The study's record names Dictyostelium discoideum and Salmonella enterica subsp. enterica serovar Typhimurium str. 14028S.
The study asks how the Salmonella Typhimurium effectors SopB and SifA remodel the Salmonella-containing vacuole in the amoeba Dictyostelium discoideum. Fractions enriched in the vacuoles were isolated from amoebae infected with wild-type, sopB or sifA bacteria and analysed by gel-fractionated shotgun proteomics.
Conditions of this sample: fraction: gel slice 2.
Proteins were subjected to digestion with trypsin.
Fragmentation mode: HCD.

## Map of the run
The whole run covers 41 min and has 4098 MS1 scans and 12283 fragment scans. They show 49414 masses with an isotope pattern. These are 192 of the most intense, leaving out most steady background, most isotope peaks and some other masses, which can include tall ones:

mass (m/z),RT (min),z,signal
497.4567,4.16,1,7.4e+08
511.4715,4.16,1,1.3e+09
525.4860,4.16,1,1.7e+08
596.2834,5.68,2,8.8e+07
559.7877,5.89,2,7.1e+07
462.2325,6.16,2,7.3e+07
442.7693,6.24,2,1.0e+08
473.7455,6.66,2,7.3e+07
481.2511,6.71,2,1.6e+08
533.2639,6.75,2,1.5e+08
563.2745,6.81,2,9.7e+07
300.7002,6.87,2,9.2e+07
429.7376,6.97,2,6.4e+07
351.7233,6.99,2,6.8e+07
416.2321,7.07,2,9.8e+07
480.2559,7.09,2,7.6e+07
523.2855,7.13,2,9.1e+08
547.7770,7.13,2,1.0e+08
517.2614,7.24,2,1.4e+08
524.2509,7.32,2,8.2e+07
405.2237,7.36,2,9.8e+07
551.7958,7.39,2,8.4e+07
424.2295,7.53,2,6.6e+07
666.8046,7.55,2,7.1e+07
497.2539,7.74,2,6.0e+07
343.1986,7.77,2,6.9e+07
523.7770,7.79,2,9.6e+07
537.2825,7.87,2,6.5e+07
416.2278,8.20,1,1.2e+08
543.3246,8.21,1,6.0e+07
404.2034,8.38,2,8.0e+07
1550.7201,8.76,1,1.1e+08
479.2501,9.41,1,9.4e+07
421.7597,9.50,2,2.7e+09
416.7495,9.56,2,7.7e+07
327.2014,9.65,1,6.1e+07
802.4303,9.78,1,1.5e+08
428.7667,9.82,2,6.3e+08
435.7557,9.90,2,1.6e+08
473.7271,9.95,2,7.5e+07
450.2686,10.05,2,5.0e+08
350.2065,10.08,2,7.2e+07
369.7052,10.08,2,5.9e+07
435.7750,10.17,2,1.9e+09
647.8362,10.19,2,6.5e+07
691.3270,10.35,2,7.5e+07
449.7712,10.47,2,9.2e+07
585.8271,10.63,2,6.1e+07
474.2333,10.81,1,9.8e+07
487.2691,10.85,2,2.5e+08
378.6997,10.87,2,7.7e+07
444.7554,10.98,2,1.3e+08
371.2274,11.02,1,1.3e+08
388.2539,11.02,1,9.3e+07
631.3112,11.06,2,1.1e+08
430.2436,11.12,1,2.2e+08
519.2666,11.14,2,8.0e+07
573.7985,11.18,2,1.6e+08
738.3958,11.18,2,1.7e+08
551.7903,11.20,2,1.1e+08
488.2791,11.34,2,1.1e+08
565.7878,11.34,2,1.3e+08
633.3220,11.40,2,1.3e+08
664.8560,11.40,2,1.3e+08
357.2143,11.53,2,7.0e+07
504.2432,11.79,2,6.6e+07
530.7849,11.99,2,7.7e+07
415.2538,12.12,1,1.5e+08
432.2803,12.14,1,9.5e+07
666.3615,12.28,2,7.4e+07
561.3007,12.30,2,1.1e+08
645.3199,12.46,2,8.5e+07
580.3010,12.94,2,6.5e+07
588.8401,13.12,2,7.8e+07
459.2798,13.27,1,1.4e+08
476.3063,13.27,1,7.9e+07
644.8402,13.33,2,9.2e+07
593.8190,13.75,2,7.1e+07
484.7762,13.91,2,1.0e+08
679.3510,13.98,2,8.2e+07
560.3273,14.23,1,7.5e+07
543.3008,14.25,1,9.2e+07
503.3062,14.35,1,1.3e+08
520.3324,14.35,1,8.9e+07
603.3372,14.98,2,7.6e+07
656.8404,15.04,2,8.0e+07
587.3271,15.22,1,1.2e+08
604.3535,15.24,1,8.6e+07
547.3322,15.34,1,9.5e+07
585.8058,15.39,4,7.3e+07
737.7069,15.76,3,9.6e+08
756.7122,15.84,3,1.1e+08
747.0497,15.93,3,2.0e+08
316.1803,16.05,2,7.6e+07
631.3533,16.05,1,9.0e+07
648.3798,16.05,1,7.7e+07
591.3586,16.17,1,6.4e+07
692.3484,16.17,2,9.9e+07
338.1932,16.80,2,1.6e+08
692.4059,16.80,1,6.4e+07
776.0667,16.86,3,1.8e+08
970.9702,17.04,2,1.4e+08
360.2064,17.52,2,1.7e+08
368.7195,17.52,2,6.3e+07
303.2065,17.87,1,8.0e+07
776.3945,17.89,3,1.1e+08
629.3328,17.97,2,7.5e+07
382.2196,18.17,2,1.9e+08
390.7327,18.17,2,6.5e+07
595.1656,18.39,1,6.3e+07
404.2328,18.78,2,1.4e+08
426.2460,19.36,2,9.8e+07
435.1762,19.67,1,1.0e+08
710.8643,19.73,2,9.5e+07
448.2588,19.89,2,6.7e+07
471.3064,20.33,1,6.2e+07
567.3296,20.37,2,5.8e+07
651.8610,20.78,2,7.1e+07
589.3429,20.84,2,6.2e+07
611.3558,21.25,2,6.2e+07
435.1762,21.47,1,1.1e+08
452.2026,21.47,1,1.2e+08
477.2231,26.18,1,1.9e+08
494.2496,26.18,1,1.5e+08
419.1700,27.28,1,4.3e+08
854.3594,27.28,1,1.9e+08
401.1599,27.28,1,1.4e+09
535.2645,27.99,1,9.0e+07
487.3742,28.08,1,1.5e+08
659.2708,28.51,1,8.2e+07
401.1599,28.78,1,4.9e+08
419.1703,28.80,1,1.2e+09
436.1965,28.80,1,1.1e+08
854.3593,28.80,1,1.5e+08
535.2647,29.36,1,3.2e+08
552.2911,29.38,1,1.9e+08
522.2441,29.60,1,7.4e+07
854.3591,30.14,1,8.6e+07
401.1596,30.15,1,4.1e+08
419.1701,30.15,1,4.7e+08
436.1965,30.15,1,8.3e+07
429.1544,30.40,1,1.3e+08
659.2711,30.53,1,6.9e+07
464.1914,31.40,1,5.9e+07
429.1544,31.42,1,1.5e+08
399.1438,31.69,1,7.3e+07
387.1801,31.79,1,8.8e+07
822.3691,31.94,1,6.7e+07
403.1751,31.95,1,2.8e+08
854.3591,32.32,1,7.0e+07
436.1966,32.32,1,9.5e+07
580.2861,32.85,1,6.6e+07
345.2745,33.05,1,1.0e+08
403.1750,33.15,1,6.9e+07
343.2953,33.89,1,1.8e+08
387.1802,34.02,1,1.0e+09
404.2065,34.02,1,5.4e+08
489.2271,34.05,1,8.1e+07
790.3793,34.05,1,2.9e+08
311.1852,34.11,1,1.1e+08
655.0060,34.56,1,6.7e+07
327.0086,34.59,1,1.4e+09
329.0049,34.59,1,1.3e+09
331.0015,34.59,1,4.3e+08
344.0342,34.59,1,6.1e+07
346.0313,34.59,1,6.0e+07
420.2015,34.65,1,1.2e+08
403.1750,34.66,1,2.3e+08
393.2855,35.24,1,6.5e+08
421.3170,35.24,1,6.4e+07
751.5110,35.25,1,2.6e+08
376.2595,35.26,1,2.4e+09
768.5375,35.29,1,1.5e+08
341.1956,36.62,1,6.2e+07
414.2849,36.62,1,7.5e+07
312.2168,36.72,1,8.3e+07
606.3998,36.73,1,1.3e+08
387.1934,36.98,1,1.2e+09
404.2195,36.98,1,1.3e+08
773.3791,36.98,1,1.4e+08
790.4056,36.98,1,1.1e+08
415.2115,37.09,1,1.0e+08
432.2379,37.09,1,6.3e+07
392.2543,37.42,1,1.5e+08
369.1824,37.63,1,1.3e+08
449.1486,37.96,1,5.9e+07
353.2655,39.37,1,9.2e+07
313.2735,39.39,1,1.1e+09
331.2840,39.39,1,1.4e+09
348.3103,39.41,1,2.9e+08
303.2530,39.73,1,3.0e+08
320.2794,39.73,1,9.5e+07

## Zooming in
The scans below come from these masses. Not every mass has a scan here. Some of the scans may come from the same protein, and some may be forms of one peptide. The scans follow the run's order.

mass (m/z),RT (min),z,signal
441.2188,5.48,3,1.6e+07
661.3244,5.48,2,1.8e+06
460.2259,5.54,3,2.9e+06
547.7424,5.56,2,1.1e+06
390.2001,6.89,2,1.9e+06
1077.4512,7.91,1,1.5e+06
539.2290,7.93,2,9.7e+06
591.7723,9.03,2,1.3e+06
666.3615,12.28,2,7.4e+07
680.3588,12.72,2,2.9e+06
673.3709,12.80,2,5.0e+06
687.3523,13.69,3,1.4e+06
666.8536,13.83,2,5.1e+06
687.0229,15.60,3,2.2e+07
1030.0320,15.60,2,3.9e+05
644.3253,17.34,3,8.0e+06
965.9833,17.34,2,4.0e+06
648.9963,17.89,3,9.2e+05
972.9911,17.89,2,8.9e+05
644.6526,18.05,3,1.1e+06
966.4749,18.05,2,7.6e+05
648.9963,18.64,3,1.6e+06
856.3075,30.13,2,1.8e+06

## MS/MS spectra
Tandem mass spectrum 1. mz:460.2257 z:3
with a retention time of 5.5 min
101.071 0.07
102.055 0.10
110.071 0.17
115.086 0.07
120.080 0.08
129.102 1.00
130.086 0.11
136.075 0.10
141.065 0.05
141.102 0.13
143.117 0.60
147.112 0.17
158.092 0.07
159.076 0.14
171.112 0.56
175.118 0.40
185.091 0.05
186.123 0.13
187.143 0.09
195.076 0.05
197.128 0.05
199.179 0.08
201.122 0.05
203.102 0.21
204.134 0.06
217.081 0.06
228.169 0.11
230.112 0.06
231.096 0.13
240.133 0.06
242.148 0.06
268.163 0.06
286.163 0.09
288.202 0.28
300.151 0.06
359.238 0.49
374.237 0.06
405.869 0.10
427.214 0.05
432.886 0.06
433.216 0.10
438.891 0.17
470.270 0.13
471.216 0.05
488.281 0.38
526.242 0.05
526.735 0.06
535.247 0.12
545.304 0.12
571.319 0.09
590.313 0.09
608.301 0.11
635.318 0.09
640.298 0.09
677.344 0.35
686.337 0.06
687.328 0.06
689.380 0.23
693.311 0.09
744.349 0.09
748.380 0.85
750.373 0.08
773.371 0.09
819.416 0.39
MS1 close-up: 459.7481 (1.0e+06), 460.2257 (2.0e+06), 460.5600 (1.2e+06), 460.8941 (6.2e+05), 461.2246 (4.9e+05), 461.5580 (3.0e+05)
Likeliest peptide: VKQESD(cam)M(ox)EALR
Match probability: 0.35
Alternative assignments: VKQE(cam)SDM(ox)EALR (0.25); (cam)-VKQESDM(ox)EALR (0.05)
Too few site-determining ions to place the modification firmly.
Source protein: Myosin-2 heavy chain (mhcA, P08799), if the peptide is right
Peak labels for the leading candidate:
101.071  imm(Q)
102.055  imm(E)
158.092  y1-NH3
175.118  y1
228.169  b2
288.202  y2
359.238  y3
438.891  parent-CH4SO^3+
470.270  y4-H2O
488.281  y4
571.319  y5-CH4SO
608.301  y10-CH4SO^2+
635.318  y5
640.298  y10^2+
744.349  b6

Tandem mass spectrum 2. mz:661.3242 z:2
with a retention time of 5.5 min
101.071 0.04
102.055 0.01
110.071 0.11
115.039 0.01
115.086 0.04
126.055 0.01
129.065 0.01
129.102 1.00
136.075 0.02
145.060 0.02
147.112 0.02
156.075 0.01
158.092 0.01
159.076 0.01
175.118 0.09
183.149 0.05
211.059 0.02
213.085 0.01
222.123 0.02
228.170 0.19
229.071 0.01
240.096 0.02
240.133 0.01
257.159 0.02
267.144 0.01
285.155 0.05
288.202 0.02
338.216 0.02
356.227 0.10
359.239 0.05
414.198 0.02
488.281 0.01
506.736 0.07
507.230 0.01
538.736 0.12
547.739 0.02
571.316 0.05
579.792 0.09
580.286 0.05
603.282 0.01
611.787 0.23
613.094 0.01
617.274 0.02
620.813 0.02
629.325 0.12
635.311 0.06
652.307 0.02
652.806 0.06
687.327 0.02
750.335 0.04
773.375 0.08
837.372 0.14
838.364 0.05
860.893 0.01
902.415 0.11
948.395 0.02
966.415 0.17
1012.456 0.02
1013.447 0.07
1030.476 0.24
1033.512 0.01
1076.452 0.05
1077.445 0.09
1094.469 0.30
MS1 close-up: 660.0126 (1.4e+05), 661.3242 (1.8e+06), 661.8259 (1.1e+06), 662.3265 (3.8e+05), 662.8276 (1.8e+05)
Likeliest peptide: VKQESDM(ox)EALR
Match probability: 0.99
Source protein: Myosin-2 heavy chain (mhcA, P08799)
Peak labels:
101.071  imm(Q)
102.055  imm(E)
158.092  y1-NH3
175.118  y1
228.170  b2
257.159  internal-KQ
288.202  y2
338.216  b3-H2O
356.227  b3
359.239  y3
488.281  y4
538.736  y9-H2O^2+
547.739  y9^2+
571.316  y5-CH4SO
579.792  y10-CH4SO^2+
603.282  y10-NH3^2+
611.787  y10^2+
629.325  parent-CH4SO^2+
635.311  y5
652.307  parent-H2O^2+
652.806  parent-NH3^2+
687.327  b6
750.335  y6
773.375  y7-CH4SO
837.372  y7
902.415  y8-CH4SO
948.395  y8-H2O
966.415  y8
1030.476  y9-CH4SO
1076.452  y9-H2O
1077.445  y9-NH3
1094.469  y9

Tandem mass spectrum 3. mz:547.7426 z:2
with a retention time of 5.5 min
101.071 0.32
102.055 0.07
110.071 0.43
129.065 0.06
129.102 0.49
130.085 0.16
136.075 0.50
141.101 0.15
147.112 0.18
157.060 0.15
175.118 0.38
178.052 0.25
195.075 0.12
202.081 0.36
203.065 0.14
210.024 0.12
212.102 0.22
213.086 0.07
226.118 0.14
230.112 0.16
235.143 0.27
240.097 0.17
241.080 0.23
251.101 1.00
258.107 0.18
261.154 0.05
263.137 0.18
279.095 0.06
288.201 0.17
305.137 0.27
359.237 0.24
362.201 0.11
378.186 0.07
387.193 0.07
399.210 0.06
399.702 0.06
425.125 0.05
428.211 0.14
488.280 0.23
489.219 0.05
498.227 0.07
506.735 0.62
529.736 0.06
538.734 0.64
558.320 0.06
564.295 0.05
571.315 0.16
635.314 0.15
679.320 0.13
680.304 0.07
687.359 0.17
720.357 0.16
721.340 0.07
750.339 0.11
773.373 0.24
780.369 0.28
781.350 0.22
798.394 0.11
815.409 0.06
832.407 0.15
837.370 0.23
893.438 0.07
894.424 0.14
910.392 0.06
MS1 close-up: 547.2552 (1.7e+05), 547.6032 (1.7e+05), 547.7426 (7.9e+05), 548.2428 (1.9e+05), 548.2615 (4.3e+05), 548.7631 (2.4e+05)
Compared with scan 2, the neutral mass is about 227.16 Da lighter. The peaks in common include that scan's y1, y2, y3, y4, y5, y6 and y7.
Likeliest peptide: QESDM(ox)EALR
Match probability: 0.99
Source protein: Myosin-2 heavy chain (mhcA, P08799)
Peak labels:
101.071  a1
102.055  imm(E)
175.118  y1
230.112  a2
240.097  b2-H2O
241.080  b2-NH3
258.107  b2
288.201  y2
359.237  y3
488.280  y4
538.734  parent-H2O^2+
571.315  y5-CH4SO
635.314  y5
750.339  y6
773.373  y7-CH4SO
837.370  y7

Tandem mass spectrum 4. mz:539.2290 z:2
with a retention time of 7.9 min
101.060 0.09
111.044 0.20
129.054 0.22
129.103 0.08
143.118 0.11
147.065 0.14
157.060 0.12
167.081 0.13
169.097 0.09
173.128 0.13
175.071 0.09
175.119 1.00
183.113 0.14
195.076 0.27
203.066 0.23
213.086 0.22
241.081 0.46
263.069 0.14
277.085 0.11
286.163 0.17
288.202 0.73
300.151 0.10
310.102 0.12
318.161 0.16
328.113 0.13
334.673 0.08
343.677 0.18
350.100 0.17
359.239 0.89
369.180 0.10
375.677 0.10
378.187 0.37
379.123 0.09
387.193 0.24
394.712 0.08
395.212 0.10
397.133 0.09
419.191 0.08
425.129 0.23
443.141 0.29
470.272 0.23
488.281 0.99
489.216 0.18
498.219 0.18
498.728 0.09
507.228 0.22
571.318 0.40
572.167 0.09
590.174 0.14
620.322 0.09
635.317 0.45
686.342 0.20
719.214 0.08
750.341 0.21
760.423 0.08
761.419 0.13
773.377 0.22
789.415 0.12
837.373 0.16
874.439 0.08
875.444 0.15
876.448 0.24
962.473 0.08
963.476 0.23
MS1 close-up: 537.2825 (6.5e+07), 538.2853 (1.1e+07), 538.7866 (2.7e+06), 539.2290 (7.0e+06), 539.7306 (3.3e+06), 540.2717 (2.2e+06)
Compared with scan 3, this peptide measures about 17.03 Da lighter. Recurring here: that scan's y1, y2, y3, y4, y5, y6 and y7. Shifted by that mass: scan 3's b2 to 241.081.
Likeliest peptide: (pyro)-QESDM(ox)EALR
Match probability: 0.99
Source protein: Myosin-2 heavy chain (mhcA, P08799)
Peak labels:
175.071  internal-SD-CO
175.119  y1
203.066  internal-SD
213.086  a2
241.081  b2
263.069  internal-DM(ox)
277.085  internal-M(ox)E
286.163  y5-CH4SO^2+
288.202  y2
310.102  b3-H2O
318.161  y5^2+
328.113  b3
343.677  y6-CH4SO^2+
350.100  internal-SDM(ox)
359.239  y3
375.677  y6^2+
387.193  y7-CH4SO^2+
419.191  y7^2+
425.129  b4-H2O
443.141  b4
470.272  y4-H2O
488.281  y4
507.228  parent-CH4SO^2+
571.318  y5-CH4SO
572.167  b5-H2O
590.174  b5
635.317  y5
686.342  y6-CH4SO
719.214  b6
750.341  y6
773.377  y7-CH4SO
837.373  y7

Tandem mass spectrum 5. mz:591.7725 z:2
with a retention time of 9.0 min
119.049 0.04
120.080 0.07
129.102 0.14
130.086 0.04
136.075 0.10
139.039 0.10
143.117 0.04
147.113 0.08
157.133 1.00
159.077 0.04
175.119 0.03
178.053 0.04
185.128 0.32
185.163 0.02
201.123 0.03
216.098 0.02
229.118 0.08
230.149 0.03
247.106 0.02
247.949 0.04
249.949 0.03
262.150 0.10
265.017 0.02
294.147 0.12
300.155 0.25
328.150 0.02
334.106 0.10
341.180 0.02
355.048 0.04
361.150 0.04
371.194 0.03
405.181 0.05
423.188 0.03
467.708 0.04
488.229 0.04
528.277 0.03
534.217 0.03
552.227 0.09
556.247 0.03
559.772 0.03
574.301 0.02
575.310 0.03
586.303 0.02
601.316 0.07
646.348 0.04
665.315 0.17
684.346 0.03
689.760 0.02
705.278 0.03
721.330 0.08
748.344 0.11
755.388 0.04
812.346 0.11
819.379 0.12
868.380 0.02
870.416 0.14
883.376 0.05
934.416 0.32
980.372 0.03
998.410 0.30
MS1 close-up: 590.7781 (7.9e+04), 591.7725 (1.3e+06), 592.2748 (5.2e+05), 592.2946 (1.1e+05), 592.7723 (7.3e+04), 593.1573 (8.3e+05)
Likeliest peptide: ALDAM(ox)LEEM(ox)K
Match probability: 0.99
Source protein: Myosin-2 heavy chain (mhcA, P08799)
Peak labels:
129.102  y1-H2O
130.086  y1-NH3
147.113  y1
157.133  a2
185.128  b2
201.123  internal-LD-CO
229.118  internal-LD
230.149  y2-CH4SO
294.147  y2
300.155  b3
334.106  internal-DAM(ox)
371.194  b4
405.181  y3-H2O
423.188  y3
488.229  y4-CH4SO
534.217  y4-H2O
552.227  y4
556.247  y9^2+
559.772  parent-CH4SO^2+
601.316  y5-CH4SO
665.315  y5
812.346  y6
883.376  y7
934.416  y8-CH4SO
998.410  y8

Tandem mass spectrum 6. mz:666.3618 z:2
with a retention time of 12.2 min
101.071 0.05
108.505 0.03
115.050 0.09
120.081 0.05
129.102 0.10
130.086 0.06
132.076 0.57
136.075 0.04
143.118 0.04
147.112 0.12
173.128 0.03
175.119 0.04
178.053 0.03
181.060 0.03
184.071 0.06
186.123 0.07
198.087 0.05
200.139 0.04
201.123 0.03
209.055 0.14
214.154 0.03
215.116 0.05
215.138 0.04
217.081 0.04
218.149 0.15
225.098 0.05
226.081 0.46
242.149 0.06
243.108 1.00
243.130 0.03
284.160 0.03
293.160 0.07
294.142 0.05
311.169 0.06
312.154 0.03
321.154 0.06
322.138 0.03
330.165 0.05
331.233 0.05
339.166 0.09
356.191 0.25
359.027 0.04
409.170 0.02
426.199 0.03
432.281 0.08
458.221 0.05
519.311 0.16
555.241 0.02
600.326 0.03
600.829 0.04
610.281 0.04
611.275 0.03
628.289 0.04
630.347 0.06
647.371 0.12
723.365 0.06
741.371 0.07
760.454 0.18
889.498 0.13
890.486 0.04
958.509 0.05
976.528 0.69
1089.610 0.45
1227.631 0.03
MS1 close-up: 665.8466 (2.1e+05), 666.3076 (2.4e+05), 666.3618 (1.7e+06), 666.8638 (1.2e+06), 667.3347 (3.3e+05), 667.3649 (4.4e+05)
Likeliest peptide: NQISELQSTIAK
Match probability: 0.99
Source protein: Myosin-2 heavy chain (mhcA, P08799)
Peak labels:
101.071  imm(Q)
129.102  y1-H2O
130.086  y1-NH3
147.112  y1
200.139  y2-H2O
201.123  y2-NH3
214.154  internal-QI-CO
215.116  a2
215.138  internal-TI
217.081  internal-SE
218.149  y2
225.098  b2-H2O
226.081  b2-NH3
242.149  internal-QI
243.108  b2
312.154  internal-ISE-H2O
330.165  internal-ISE
331.233  y3
339.166  b3-NH3
356.191  b3
426.199  b4-NH3
432.281  y4
458.221  internal-QISE
519.311  y5
555.241  b5-NH3
600.829  y11-NH3^2+
630.347  y6-NH3
647.371  y6
760.454  y7
889.498  y8
958.509  y9-H2O
976.528  y9
1089.610  y10

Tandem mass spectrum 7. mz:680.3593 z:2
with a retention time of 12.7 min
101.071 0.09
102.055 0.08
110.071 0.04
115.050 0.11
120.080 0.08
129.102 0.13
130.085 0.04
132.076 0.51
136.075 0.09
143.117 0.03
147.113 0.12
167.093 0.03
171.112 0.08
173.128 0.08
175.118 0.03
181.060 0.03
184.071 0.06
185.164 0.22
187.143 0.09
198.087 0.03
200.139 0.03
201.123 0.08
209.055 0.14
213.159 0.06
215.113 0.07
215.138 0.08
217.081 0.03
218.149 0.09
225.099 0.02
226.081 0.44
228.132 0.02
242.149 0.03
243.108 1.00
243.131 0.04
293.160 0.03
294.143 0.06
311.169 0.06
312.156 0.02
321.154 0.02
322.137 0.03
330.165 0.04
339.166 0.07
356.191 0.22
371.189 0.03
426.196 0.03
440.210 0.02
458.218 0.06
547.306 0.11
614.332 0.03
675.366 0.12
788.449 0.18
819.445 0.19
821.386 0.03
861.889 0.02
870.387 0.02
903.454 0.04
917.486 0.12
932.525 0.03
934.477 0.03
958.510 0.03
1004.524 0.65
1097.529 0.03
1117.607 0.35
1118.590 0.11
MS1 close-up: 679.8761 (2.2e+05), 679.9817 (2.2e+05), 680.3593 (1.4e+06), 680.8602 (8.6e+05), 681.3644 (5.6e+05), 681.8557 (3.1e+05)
Relative to scan 6, the neutral mass is about 27.99 Da heavier. The peaks in common include that scan's b2, b3, y1 and y2. Moved by the same mass: scan 6's y5 to 547.306, y6 to 675.366, y7 to 788.449, y8 to 917.486, y9 to 1004.524.
Likeliest peptide: NQISELQS(fo)TIAK
Match probability: 0.60
Alternative assignments: NQISELQST(fo)IAK (0.25)
Too few site-determining ions to place the modification firmly.
Source protein: Myosin-2 heavy chain (mhcA, P08799)
Peak labels for the leading candidate:
101.071  imm(Q)
102.055  imm(E)
129.102  y1-H2O
130.085  y1-NH3
147.113  y1
187.143  internal-TI-CO
200.139  y2-H2O
201.123  y2-NH3
215.113  a2
215.138  internal-TI
217.081  internal-SE
218.149  y2
225.099  b2-H2O
226.081  b2-NH3
242.149  internal-QI
243.108  b2
243.131  internal-EL
312.156  internal-ISE-H2O
330.165  internal-ISE
339.166  b3-NH3
356.191  b3
371.189  internal-ELQ
426.196  b4-NH3
547.306  y5
614.332  y11-H2O^2+
675.366  y6
788.449  y7
917.486  y8
1004.524  y9
1117.607  y10

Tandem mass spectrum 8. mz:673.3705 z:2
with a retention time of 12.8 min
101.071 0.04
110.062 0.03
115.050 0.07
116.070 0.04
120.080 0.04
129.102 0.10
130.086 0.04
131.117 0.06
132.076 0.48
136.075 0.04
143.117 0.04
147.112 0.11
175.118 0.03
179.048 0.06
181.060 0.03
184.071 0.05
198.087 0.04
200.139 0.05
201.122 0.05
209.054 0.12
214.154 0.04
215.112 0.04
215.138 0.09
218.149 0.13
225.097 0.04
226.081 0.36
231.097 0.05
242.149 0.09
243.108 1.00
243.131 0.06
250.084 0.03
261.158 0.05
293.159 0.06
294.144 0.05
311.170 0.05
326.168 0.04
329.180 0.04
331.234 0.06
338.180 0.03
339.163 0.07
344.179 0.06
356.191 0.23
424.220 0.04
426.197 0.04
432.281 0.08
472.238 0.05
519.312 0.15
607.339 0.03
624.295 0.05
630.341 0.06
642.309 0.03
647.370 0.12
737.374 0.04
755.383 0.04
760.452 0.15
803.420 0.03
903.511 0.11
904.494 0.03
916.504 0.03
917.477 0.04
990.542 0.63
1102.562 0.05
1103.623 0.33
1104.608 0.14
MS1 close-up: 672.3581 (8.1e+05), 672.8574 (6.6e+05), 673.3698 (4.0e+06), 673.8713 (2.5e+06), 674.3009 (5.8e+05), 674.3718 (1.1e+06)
Compared with scan 6, the neutral mass is about 14.02 Da heavier. Recurring here: that scan's b3, y1, y2, y3, y4, y5, y6 and y7. Moved by the same mass: scan 6's y8 to 903.511, y9 to 990.542, y10 to 1103.623.
Likeliest peptide: NQISE(me)LQSTIAK
Match probability: 0.90
Source protein: Myosin-2 heavy chain (mhcA, P08799)
Peak labels:
101.071  imm(Q)
129.102  y1-H2O
130.086  y1-NH3
147.112  y1
200.139  y2-H2O
201.122  y2-NH3
214.154  internal-QI-CO
215.112  a2
215.138  internal-TI
218.149  y2
225.097  b2-H2O
226.081  b2-NH3
231.097  internal-SE(me)
242.149  internal-QI
243.108  b2
311.170  internal-QIS-H2O
326.168  internal-ISE(me)-H2O
329.180  internal-QIS
331.234  y3
338.180  b3-H2O
339.163  b3-NH3
344.179  internal-ISE(me)
356.191  b3
426.197  b4-NH3
432.281  y4
472.238  internal-QISE(me)
519.312  y5
607.339  y11-H2O^2+
630.341  y6-NH3
647.370  y6
760.452  y7
903.511  y8
990.542  y9
1103.623  y10

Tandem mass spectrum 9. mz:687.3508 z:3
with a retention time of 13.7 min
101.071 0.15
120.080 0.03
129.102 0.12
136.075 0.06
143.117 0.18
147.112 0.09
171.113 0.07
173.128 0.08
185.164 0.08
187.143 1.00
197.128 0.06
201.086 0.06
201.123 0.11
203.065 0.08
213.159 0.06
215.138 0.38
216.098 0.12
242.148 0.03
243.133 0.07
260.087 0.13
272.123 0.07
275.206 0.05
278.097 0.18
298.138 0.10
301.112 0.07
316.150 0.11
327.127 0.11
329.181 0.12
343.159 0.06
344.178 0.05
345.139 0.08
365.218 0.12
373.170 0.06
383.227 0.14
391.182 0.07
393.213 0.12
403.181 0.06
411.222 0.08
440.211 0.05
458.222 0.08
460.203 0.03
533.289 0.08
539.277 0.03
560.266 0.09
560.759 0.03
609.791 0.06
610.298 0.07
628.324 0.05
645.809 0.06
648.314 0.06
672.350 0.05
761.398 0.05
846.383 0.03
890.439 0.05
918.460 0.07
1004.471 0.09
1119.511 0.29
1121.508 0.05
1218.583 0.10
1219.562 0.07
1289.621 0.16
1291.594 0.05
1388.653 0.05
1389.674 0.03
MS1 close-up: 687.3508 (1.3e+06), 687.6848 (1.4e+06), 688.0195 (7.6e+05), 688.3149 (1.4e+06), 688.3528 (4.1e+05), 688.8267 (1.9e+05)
Likeliest peptide: TLESQLVAVN(deam)NELDEEKK
Match probability: 0.85
Alternative assignments: TLESQLVAVNN(deam)ELDEEKK (0.15)
Too few site-determining ions to place the modification firmly.
Source protein: Myosin-2 heavy chain (mhcA, P08799)
Peak labels for the leading candidate:
101.071  imm(Q)
129.102  y1-H2O
143.117  internal-VA-CO
147.112  y1
171.113  internal-VA
185.164  internal-LV-CO
187.143  a2
197.128  b2-H2O
213.159  internal-LV
215.138  b2
216.098  internal-SQ
242.148  internal-QL
243.133  internal-LE
275.206  y2
316.150  y5-NH3^2+
327.127  internal-ESQ-H2O
329.181  internal-SQL
344.178  b3
345.139  internal-ESQ
458.222  internal-LESQ
533.289  y4
609.791  y10^2+
610.298  y10^2+ M+1
648.314  y5
672.350  b6
761.398  y6
890.439  y7
1004.471  y8
1119.511  y9
1218.583  y10
1289.621  y11

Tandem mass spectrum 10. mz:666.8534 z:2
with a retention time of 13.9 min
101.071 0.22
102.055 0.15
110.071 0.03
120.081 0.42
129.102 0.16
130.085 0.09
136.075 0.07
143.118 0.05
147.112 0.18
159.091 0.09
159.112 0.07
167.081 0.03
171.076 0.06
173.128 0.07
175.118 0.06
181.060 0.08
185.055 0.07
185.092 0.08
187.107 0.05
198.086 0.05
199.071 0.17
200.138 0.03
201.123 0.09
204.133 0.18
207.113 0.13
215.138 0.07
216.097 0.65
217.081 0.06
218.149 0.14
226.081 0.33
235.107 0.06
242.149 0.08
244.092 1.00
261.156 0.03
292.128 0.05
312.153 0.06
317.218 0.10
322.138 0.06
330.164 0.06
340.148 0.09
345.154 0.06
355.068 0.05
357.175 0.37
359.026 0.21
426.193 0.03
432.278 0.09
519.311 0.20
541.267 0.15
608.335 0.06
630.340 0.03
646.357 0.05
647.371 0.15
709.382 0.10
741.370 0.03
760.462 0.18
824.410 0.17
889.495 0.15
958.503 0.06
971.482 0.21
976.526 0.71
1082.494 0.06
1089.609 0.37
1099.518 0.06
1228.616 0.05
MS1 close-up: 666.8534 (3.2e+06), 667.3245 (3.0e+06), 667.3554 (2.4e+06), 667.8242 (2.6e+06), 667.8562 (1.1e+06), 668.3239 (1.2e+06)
Relative to scan 6, the neutral mass is about 0.98 Da heavier. Shared peaks include that scan's y1, y2, y4, y5, y6, y8, y9 and y10. Moved by the same mass: scan 6's b2 to 244.092, b3 to 357.175.
Likeliest peptide: NQ(deam)ISELQSTIAK
Match probability: 0.60
Alternative assignments: N(deam)QISELQSTIAK (0.40)
Too few site-determining ions to place the modification firmly.
Source protein: Myosin-2 heavy chain (mhcA, P08799)
Peak labels for the leading candidate:
101.071  imm(Q)
102.055  imm(E)
129.102  y1-H2O
130.085  y1-NH3
147.112  y1
199.071  internal-SE-H2O
200.138  y2-H2O
201.123  y2-NH3
215.138  internal-TI
216.097  a2
217.081  internal-SE
218.149  y2
226.081  b2-H2O
242.149  internal-LQ
244.092  b2
312.153  internal-Q(deam)IS-H2O
330.164  internal-Q(deam)IS
340.148  b3-NH3
357.175  b3
426.193  b4-H2O
432.278  y4
519.311  y5
630.340  y6-NH3
647.371  y6
889.495  y8
976.526  y9
1089.609  y10

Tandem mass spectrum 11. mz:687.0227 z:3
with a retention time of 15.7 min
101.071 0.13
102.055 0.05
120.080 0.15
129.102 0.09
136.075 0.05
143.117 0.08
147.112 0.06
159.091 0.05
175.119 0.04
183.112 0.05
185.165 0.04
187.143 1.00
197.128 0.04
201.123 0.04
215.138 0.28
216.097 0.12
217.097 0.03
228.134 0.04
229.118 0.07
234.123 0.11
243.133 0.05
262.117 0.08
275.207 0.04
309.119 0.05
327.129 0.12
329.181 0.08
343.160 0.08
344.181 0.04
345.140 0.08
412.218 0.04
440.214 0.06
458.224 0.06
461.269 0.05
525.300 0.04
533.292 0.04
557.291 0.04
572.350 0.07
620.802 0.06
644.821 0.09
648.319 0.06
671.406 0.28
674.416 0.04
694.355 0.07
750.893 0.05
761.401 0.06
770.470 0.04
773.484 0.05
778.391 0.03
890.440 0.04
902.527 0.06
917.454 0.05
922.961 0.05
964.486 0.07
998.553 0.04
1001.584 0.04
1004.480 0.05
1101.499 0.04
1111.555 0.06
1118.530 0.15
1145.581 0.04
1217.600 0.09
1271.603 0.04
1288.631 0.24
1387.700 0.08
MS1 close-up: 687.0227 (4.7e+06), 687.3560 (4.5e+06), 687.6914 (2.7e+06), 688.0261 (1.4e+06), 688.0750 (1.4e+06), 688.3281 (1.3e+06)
Compared with scan 9, this peptide measures about 0.98 Da lighter. Recurring here: scan 9's b3, y1, y2, y4, y5, y6, y7 and y8. Moved by the same mass: that scan's y9 to 1118.530, y10 to 1217.600, y11 to 1288.631.
Likeliest peptide: TLESQLVAVNNELDEEKK
Match probability: 0.99
Source protein: Myosin-2 heavy chain (mhcA, P08799)
Peak labels:
101.071  imm(Q)
102.055  imm(E)
129.102  y1-H2O
147.112  y1
187.143  a2
197.128  b2-H2O
201.123  internal-LD-CO
215.138  b2
216.097  internal-SQ
229.118  internal-LD
243.133  internal-LE
275.207  y2
327.129  internal-ESQ-H2O
329.181  internal-SQL
344.181  b3
345.140  internal-ESQ
458.224  internal-LESQ
533.292  y4
644.821  y11^2+
648.319  y5
694.355  y12^2+
750.893  y13^2+
761.401  y6
890.440  y7
922.961  y16^2+
1004.480  y8
1101.499  y9-NH3
1118.530  y9
1217.600  y10
1271.603  y11-NH3
1288.631  y11
1387.700  y12

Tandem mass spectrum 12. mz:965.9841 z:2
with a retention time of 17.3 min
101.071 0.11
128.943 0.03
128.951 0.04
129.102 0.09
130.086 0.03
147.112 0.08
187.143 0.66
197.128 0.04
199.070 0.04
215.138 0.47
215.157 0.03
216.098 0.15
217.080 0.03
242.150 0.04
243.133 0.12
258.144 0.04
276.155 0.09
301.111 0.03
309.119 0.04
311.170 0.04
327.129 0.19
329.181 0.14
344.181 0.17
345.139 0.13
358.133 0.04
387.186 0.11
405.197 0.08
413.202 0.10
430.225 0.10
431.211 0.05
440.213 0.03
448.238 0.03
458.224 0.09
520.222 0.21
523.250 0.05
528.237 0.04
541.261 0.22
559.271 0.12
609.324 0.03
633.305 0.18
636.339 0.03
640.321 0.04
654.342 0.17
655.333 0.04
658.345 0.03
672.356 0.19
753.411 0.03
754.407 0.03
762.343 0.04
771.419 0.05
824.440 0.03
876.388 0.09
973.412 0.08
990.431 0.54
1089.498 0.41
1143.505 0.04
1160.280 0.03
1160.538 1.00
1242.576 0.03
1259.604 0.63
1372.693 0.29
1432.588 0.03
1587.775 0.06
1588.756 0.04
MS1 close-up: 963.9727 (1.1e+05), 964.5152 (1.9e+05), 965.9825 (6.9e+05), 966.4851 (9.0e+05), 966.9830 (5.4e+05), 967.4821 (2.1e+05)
Against scan 11, this peptide measures about 128.09 Da lighter. The peaks in common include scan 11's b2, b3 and y1. Moved by the same mass: scan 11's y4 to 405.197 (y3 here), y5 to 520.222 (y4 here), y6 to 633.305 (y5 here), y7 to 762.343 (y6 here), y8 to 876.388 (y7 here).
Likeliest peptide: TLESQLVAVNNELDEEK
Match probability: 0.99
Source protein: Myosin-2 heavy chain (mhcA, P08799)
Peak labels:
101.071  imm(Q)
129.102  y1-H2O
130.086  y1-NH3
147.112  y1
187.143  a2
197.128  b2-H2O
199.070  internal-ES-H2O
215.138  b2
216.098  internal-SQ
217.080  internal-ES
242.150  internal-QL
243.133  internal-LE
258.144  y2-H2O
276.155  y2
311.170  internal-SQL-H2O
327.129  internal-ESQ-H2O
329.181  internal-SQL
344.181  b3
345.139  internal-ESQ
358.133  internal-NNE
387.186  y3-H2O
405.197  y3
413.202  b4-H2O
431.211  b4
458.224  internal-LESQ
520.222  y4
541.261  b5-H2O
559.271  b5
633.305  y5
654.342  b6-H2O
655.333  b6-NH3
672.356  b6
753.411  b7-H2O
762.343  y6
771.419  b7
824.440  b8-H2O
876.388  y7
973.412  y8-NH3
990.431  y8
1089.498  y9
1143.505  y10-NH3
1160.538  y10
1242.576  y11-NH3
1259.604  y11
1372.693  y12
1587.775  y14

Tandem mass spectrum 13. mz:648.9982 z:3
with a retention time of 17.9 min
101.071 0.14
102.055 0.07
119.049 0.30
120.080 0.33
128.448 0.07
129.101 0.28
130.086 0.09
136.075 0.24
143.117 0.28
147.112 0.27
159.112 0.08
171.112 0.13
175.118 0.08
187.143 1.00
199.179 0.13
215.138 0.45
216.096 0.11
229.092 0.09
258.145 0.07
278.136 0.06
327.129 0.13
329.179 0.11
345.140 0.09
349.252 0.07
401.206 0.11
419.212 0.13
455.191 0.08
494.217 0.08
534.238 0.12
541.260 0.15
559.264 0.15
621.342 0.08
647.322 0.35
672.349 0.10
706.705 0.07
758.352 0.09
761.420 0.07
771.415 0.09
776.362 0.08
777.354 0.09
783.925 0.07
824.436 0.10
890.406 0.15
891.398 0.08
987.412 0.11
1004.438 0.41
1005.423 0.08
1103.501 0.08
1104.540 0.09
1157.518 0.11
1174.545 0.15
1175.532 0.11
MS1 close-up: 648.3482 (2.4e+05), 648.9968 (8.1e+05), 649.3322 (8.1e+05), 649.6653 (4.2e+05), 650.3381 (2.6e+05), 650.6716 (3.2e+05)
Compared with scan 12, this peptide measures about 14.02 Da heavier. The peaks in common include that scan's b2, b5, b6, b7 and y1. Shifted by that mass: scan 12's y3 to 419.212, y4 to 534.238, y5 to 647.322, y6 to 776.362, y7 to 890.406.
Likeliest peptide: TLESQLVAVNNELDE(me)EK
Match probability: 0.75
Alternative assignments: TLESQLVAVNNELDEE(me)K (0.10)
Too few site-determining ions to place the modification firmly.
Source protein: Myosin-2 heavy chain (mhcA, P08799)
Peak labels for the leading candidate:
101.071  imm(Q)
102.055  imm(E)
129.101  y1-H2O
130.086  y1-NH3
143.117  internal-VA-CO
147.112  y1
171.112  internal-VA
187.143  a2
215.138  b2
216.096  internal-SQ
229.092  internal-NN
258.145  y2-H2O
327.129  internal-ESQ-H2O
329.179  internal-SQL
345.140  internal-ESQ
401.206  y3-H2O
419.212  y3
494.217  y8-NH3^2+
534.238  y4
541.260  b5-H2O
559.264  b5
647.322  y5
672.349  b6
758.352  y6-H2O
771.415  b7
776.362  y6
824.436  b8-H2O
890.406  y7
987.412  y8-NH3
1004.438  y8
1103.501  y9
1157.518  y10-NH3
1174.545  y10

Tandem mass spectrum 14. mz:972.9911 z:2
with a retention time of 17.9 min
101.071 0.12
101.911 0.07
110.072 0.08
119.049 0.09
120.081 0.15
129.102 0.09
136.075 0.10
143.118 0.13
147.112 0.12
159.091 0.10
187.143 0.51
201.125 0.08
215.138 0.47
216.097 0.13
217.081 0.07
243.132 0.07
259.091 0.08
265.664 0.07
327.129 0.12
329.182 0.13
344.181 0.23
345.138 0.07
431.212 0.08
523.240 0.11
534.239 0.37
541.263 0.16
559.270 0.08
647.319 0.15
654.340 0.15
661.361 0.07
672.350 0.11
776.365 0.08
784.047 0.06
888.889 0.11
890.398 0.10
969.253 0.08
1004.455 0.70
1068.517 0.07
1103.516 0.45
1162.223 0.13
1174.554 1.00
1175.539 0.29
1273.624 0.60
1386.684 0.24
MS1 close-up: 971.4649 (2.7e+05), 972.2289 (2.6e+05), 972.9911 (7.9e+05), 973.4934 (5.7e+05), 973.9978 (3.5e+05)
Likeliest peptide: unassigned

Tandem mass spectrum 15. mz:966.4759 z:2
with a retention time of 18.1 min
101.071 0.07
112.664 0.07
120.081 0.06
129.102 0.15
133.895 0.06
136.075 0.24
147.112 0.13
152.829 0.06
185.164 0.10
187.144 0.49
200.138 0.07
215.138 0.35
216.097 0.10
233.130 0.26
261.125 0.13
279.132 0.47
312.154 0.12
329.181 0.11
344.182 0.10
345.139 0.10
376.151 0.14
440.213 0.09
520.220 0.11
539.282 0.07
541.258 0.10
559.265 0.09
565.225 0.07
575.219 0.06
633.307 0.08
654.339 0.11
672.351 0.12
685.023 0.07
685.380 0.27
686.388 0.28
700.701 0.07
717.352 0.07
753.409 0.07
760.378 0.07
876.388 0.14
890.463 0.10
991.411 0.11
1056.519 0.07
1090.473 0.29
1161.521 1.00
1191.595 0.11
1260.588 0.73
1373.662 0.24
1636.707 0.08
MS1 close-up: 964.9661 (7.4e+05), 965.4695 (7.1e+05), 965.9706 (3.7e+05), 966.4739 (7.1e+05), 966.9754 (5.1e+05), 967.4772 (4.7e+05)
Compared with scan 12, the neutral mass is about 0.98 Da heavier. The peaks in common include that scan's b2, b3, b5, b6, y1, y4, y5 and y7. Moved by the same mass: scan 12's y8 to 991.411, y9 to 1090.473, y10 to 1161.521, y11 to 1260.588, y12 to 1373.662.
Likeliest peptide: TLESQLVAVN(deam)NELDEEK
Match probability: 0.95
Source protein: Myosin-2 heavy chain (mhcA, P08799)
Peak labels:
101.071  imm(Q)
129.102  y1-H2O
147.112  y1
187.144  a2
215.138  b2
216.097  internal-SQ
329.181  internal-SQL
344.182  b3
345.139  internal-ESQ
520.220  y4
541.258  b5-H2O
559.265  b5
633.307  y5
654.339  b6-H2O
672.351  b6
753.409  b7-H2O
876.388  y7
991.411  y8
1090.473  y9
1161.521  y10
1260.588  y11
1373.662  y12

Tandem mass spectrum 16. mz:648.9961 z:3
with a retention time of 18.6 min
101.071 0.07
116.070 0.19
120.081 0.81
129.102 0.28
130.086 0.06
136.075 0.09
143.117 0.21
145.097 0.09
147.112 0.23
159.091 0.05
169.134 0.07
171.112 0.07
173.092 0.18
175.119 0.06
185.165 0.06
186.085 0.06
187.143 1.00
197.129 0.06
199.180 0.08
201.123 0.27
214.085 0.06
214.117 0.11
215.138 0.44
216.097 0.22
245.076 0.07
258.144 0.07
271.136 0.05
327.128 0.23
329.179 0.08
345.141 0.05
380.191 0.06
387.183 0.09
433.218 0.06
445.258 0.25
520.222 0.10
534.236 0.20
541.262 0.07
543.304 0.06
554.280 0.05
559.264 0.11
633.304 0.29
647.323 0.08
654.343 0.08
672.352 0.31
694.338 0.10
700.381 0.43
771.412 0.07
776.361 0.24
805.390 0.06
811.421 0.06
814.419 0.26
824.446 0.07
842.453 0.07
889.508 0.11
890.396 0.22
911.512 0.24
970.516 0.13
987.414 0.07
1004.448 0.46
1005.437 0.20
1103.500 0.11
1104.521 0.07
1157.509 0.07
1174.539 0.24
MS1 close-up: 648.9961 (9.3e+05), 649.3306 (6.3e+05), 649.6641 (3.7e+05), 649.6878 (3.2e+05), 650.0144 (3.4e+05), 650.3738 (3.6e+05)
Compared with scan 12, the neutral mass is about 14.01 Da heavier. The peaks in common include that scan's b2, b5, b6, b7, y1, y4 and y5. Shifted by that mass: scan 12's y6 to 776.361, y7 to 890.396, y8 to 1004.448, y9 to 1103.500, y10 to 1174.539.
Likeliest peptide: TLESQLVAVNNE(me)LDEEK
Match probability: 0.75
Alternative assignments: TLESQLVAVNNELDE(me)EK (0.10)
Too few site-determining ions to place the modification firmly.
Source protein: Myosin-2 heavy chain (mhcA, P08799)
Peak labels for the leading candidate:
101.071  imm(Q)
129.102  y1-H2O
130.086  y1-NH3
143.117  internal-VA-CO
147.112  y1
171.112  internal-VA
187.143  a2
197.129  b2-H2O
214.117  internal-VN
215.138  b2
216.097  internal-SQ
245.076  internal-DE
258.144  y2-H2O
329.179  internal-SQL
387.183  y3-H2O
520.222  y4
541.262  b5-H2O
559.264  b5
633.304  y5
654.343  b6-H2O
672.352  b6
771.412  b7
776.361  y6
824.446  b8-H2O
842.453  b8
890.396  y7
987.414  y8-NH3
1004.448  y8
1103.500  y9
1157.509  y10-NH3
1174.539  y10

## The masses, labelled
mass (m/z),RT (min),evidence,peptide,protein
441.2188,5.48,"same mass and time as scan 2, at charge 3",VKQESDM(ox)EALR,mhcA
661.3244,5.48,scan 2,VKQESDM(ox)EALR,mhcA
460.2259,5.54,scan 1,VKQESD(cam)M(ox)EALR (only a guess),"mhcA, if the peptide is right"
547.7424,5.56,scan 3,QESDM(ox)EALR,mhcA
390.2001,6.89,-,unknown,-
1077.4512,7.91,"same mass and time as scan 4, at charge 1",(pyro)-QESDM(ox)EALR,mhcA
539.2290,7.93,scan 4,(pyro)-QESDM(ox)EALR,mhcA
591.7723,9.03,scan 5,ALDAM(ox)LEEM(ox)K,mhcA
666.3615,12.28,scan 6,NQISELQSTIAK,mhcA
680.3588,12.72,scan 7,NQISELQS(fo)TIAK (site uncertain),mhcA
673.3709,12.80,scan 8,NQISE(me)LQSTIAK,mhcA
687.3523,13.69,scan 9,TLESQLVAVN(deam)NELDEEKK (site uncertain),mhcA
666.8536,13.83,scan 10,NQ(deam)ISELQSTIAK (site uncertain),mhcA
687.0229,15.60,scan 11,TLESQLVAVNNELDEEKK,mhcA
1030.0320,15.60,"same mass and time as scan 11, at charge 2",TLESQLVAVNNELDEEKK,mhcA
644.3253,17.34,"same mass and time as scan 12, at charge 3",TLESQLVAVNNELDEEK,mhcA
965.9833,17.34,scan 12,TLESQLVAVNNELDEEK,mhcA
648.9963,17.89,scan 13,TLESQLVAVNNELDE(me)EK (site uncertain),mhcA
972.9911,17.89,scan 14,unknown,-
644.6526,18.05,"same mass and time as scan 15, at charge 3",TLESQLVAVN(deam)NELDEEK,mhcA
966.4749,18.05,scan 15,TLESQLVAVN(deam)NELDEEK,mhcA
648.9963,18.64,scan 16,TLESQLVAVNNE(me)LDEEK (site uncertain),mhcA
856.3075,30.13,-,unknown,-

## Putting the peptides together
- Scans 2, 3, 4, 5, 6, 7, 8, 9, 10, 11, 12, 13, 15 and 16: 6 peptides of Myosin-2 heavy chain (mhcA, P08799). These scans cover residues 1091-1108, 1119-1128 and 1146-1168 of its 2116 residues. Scan 1 may belong here too.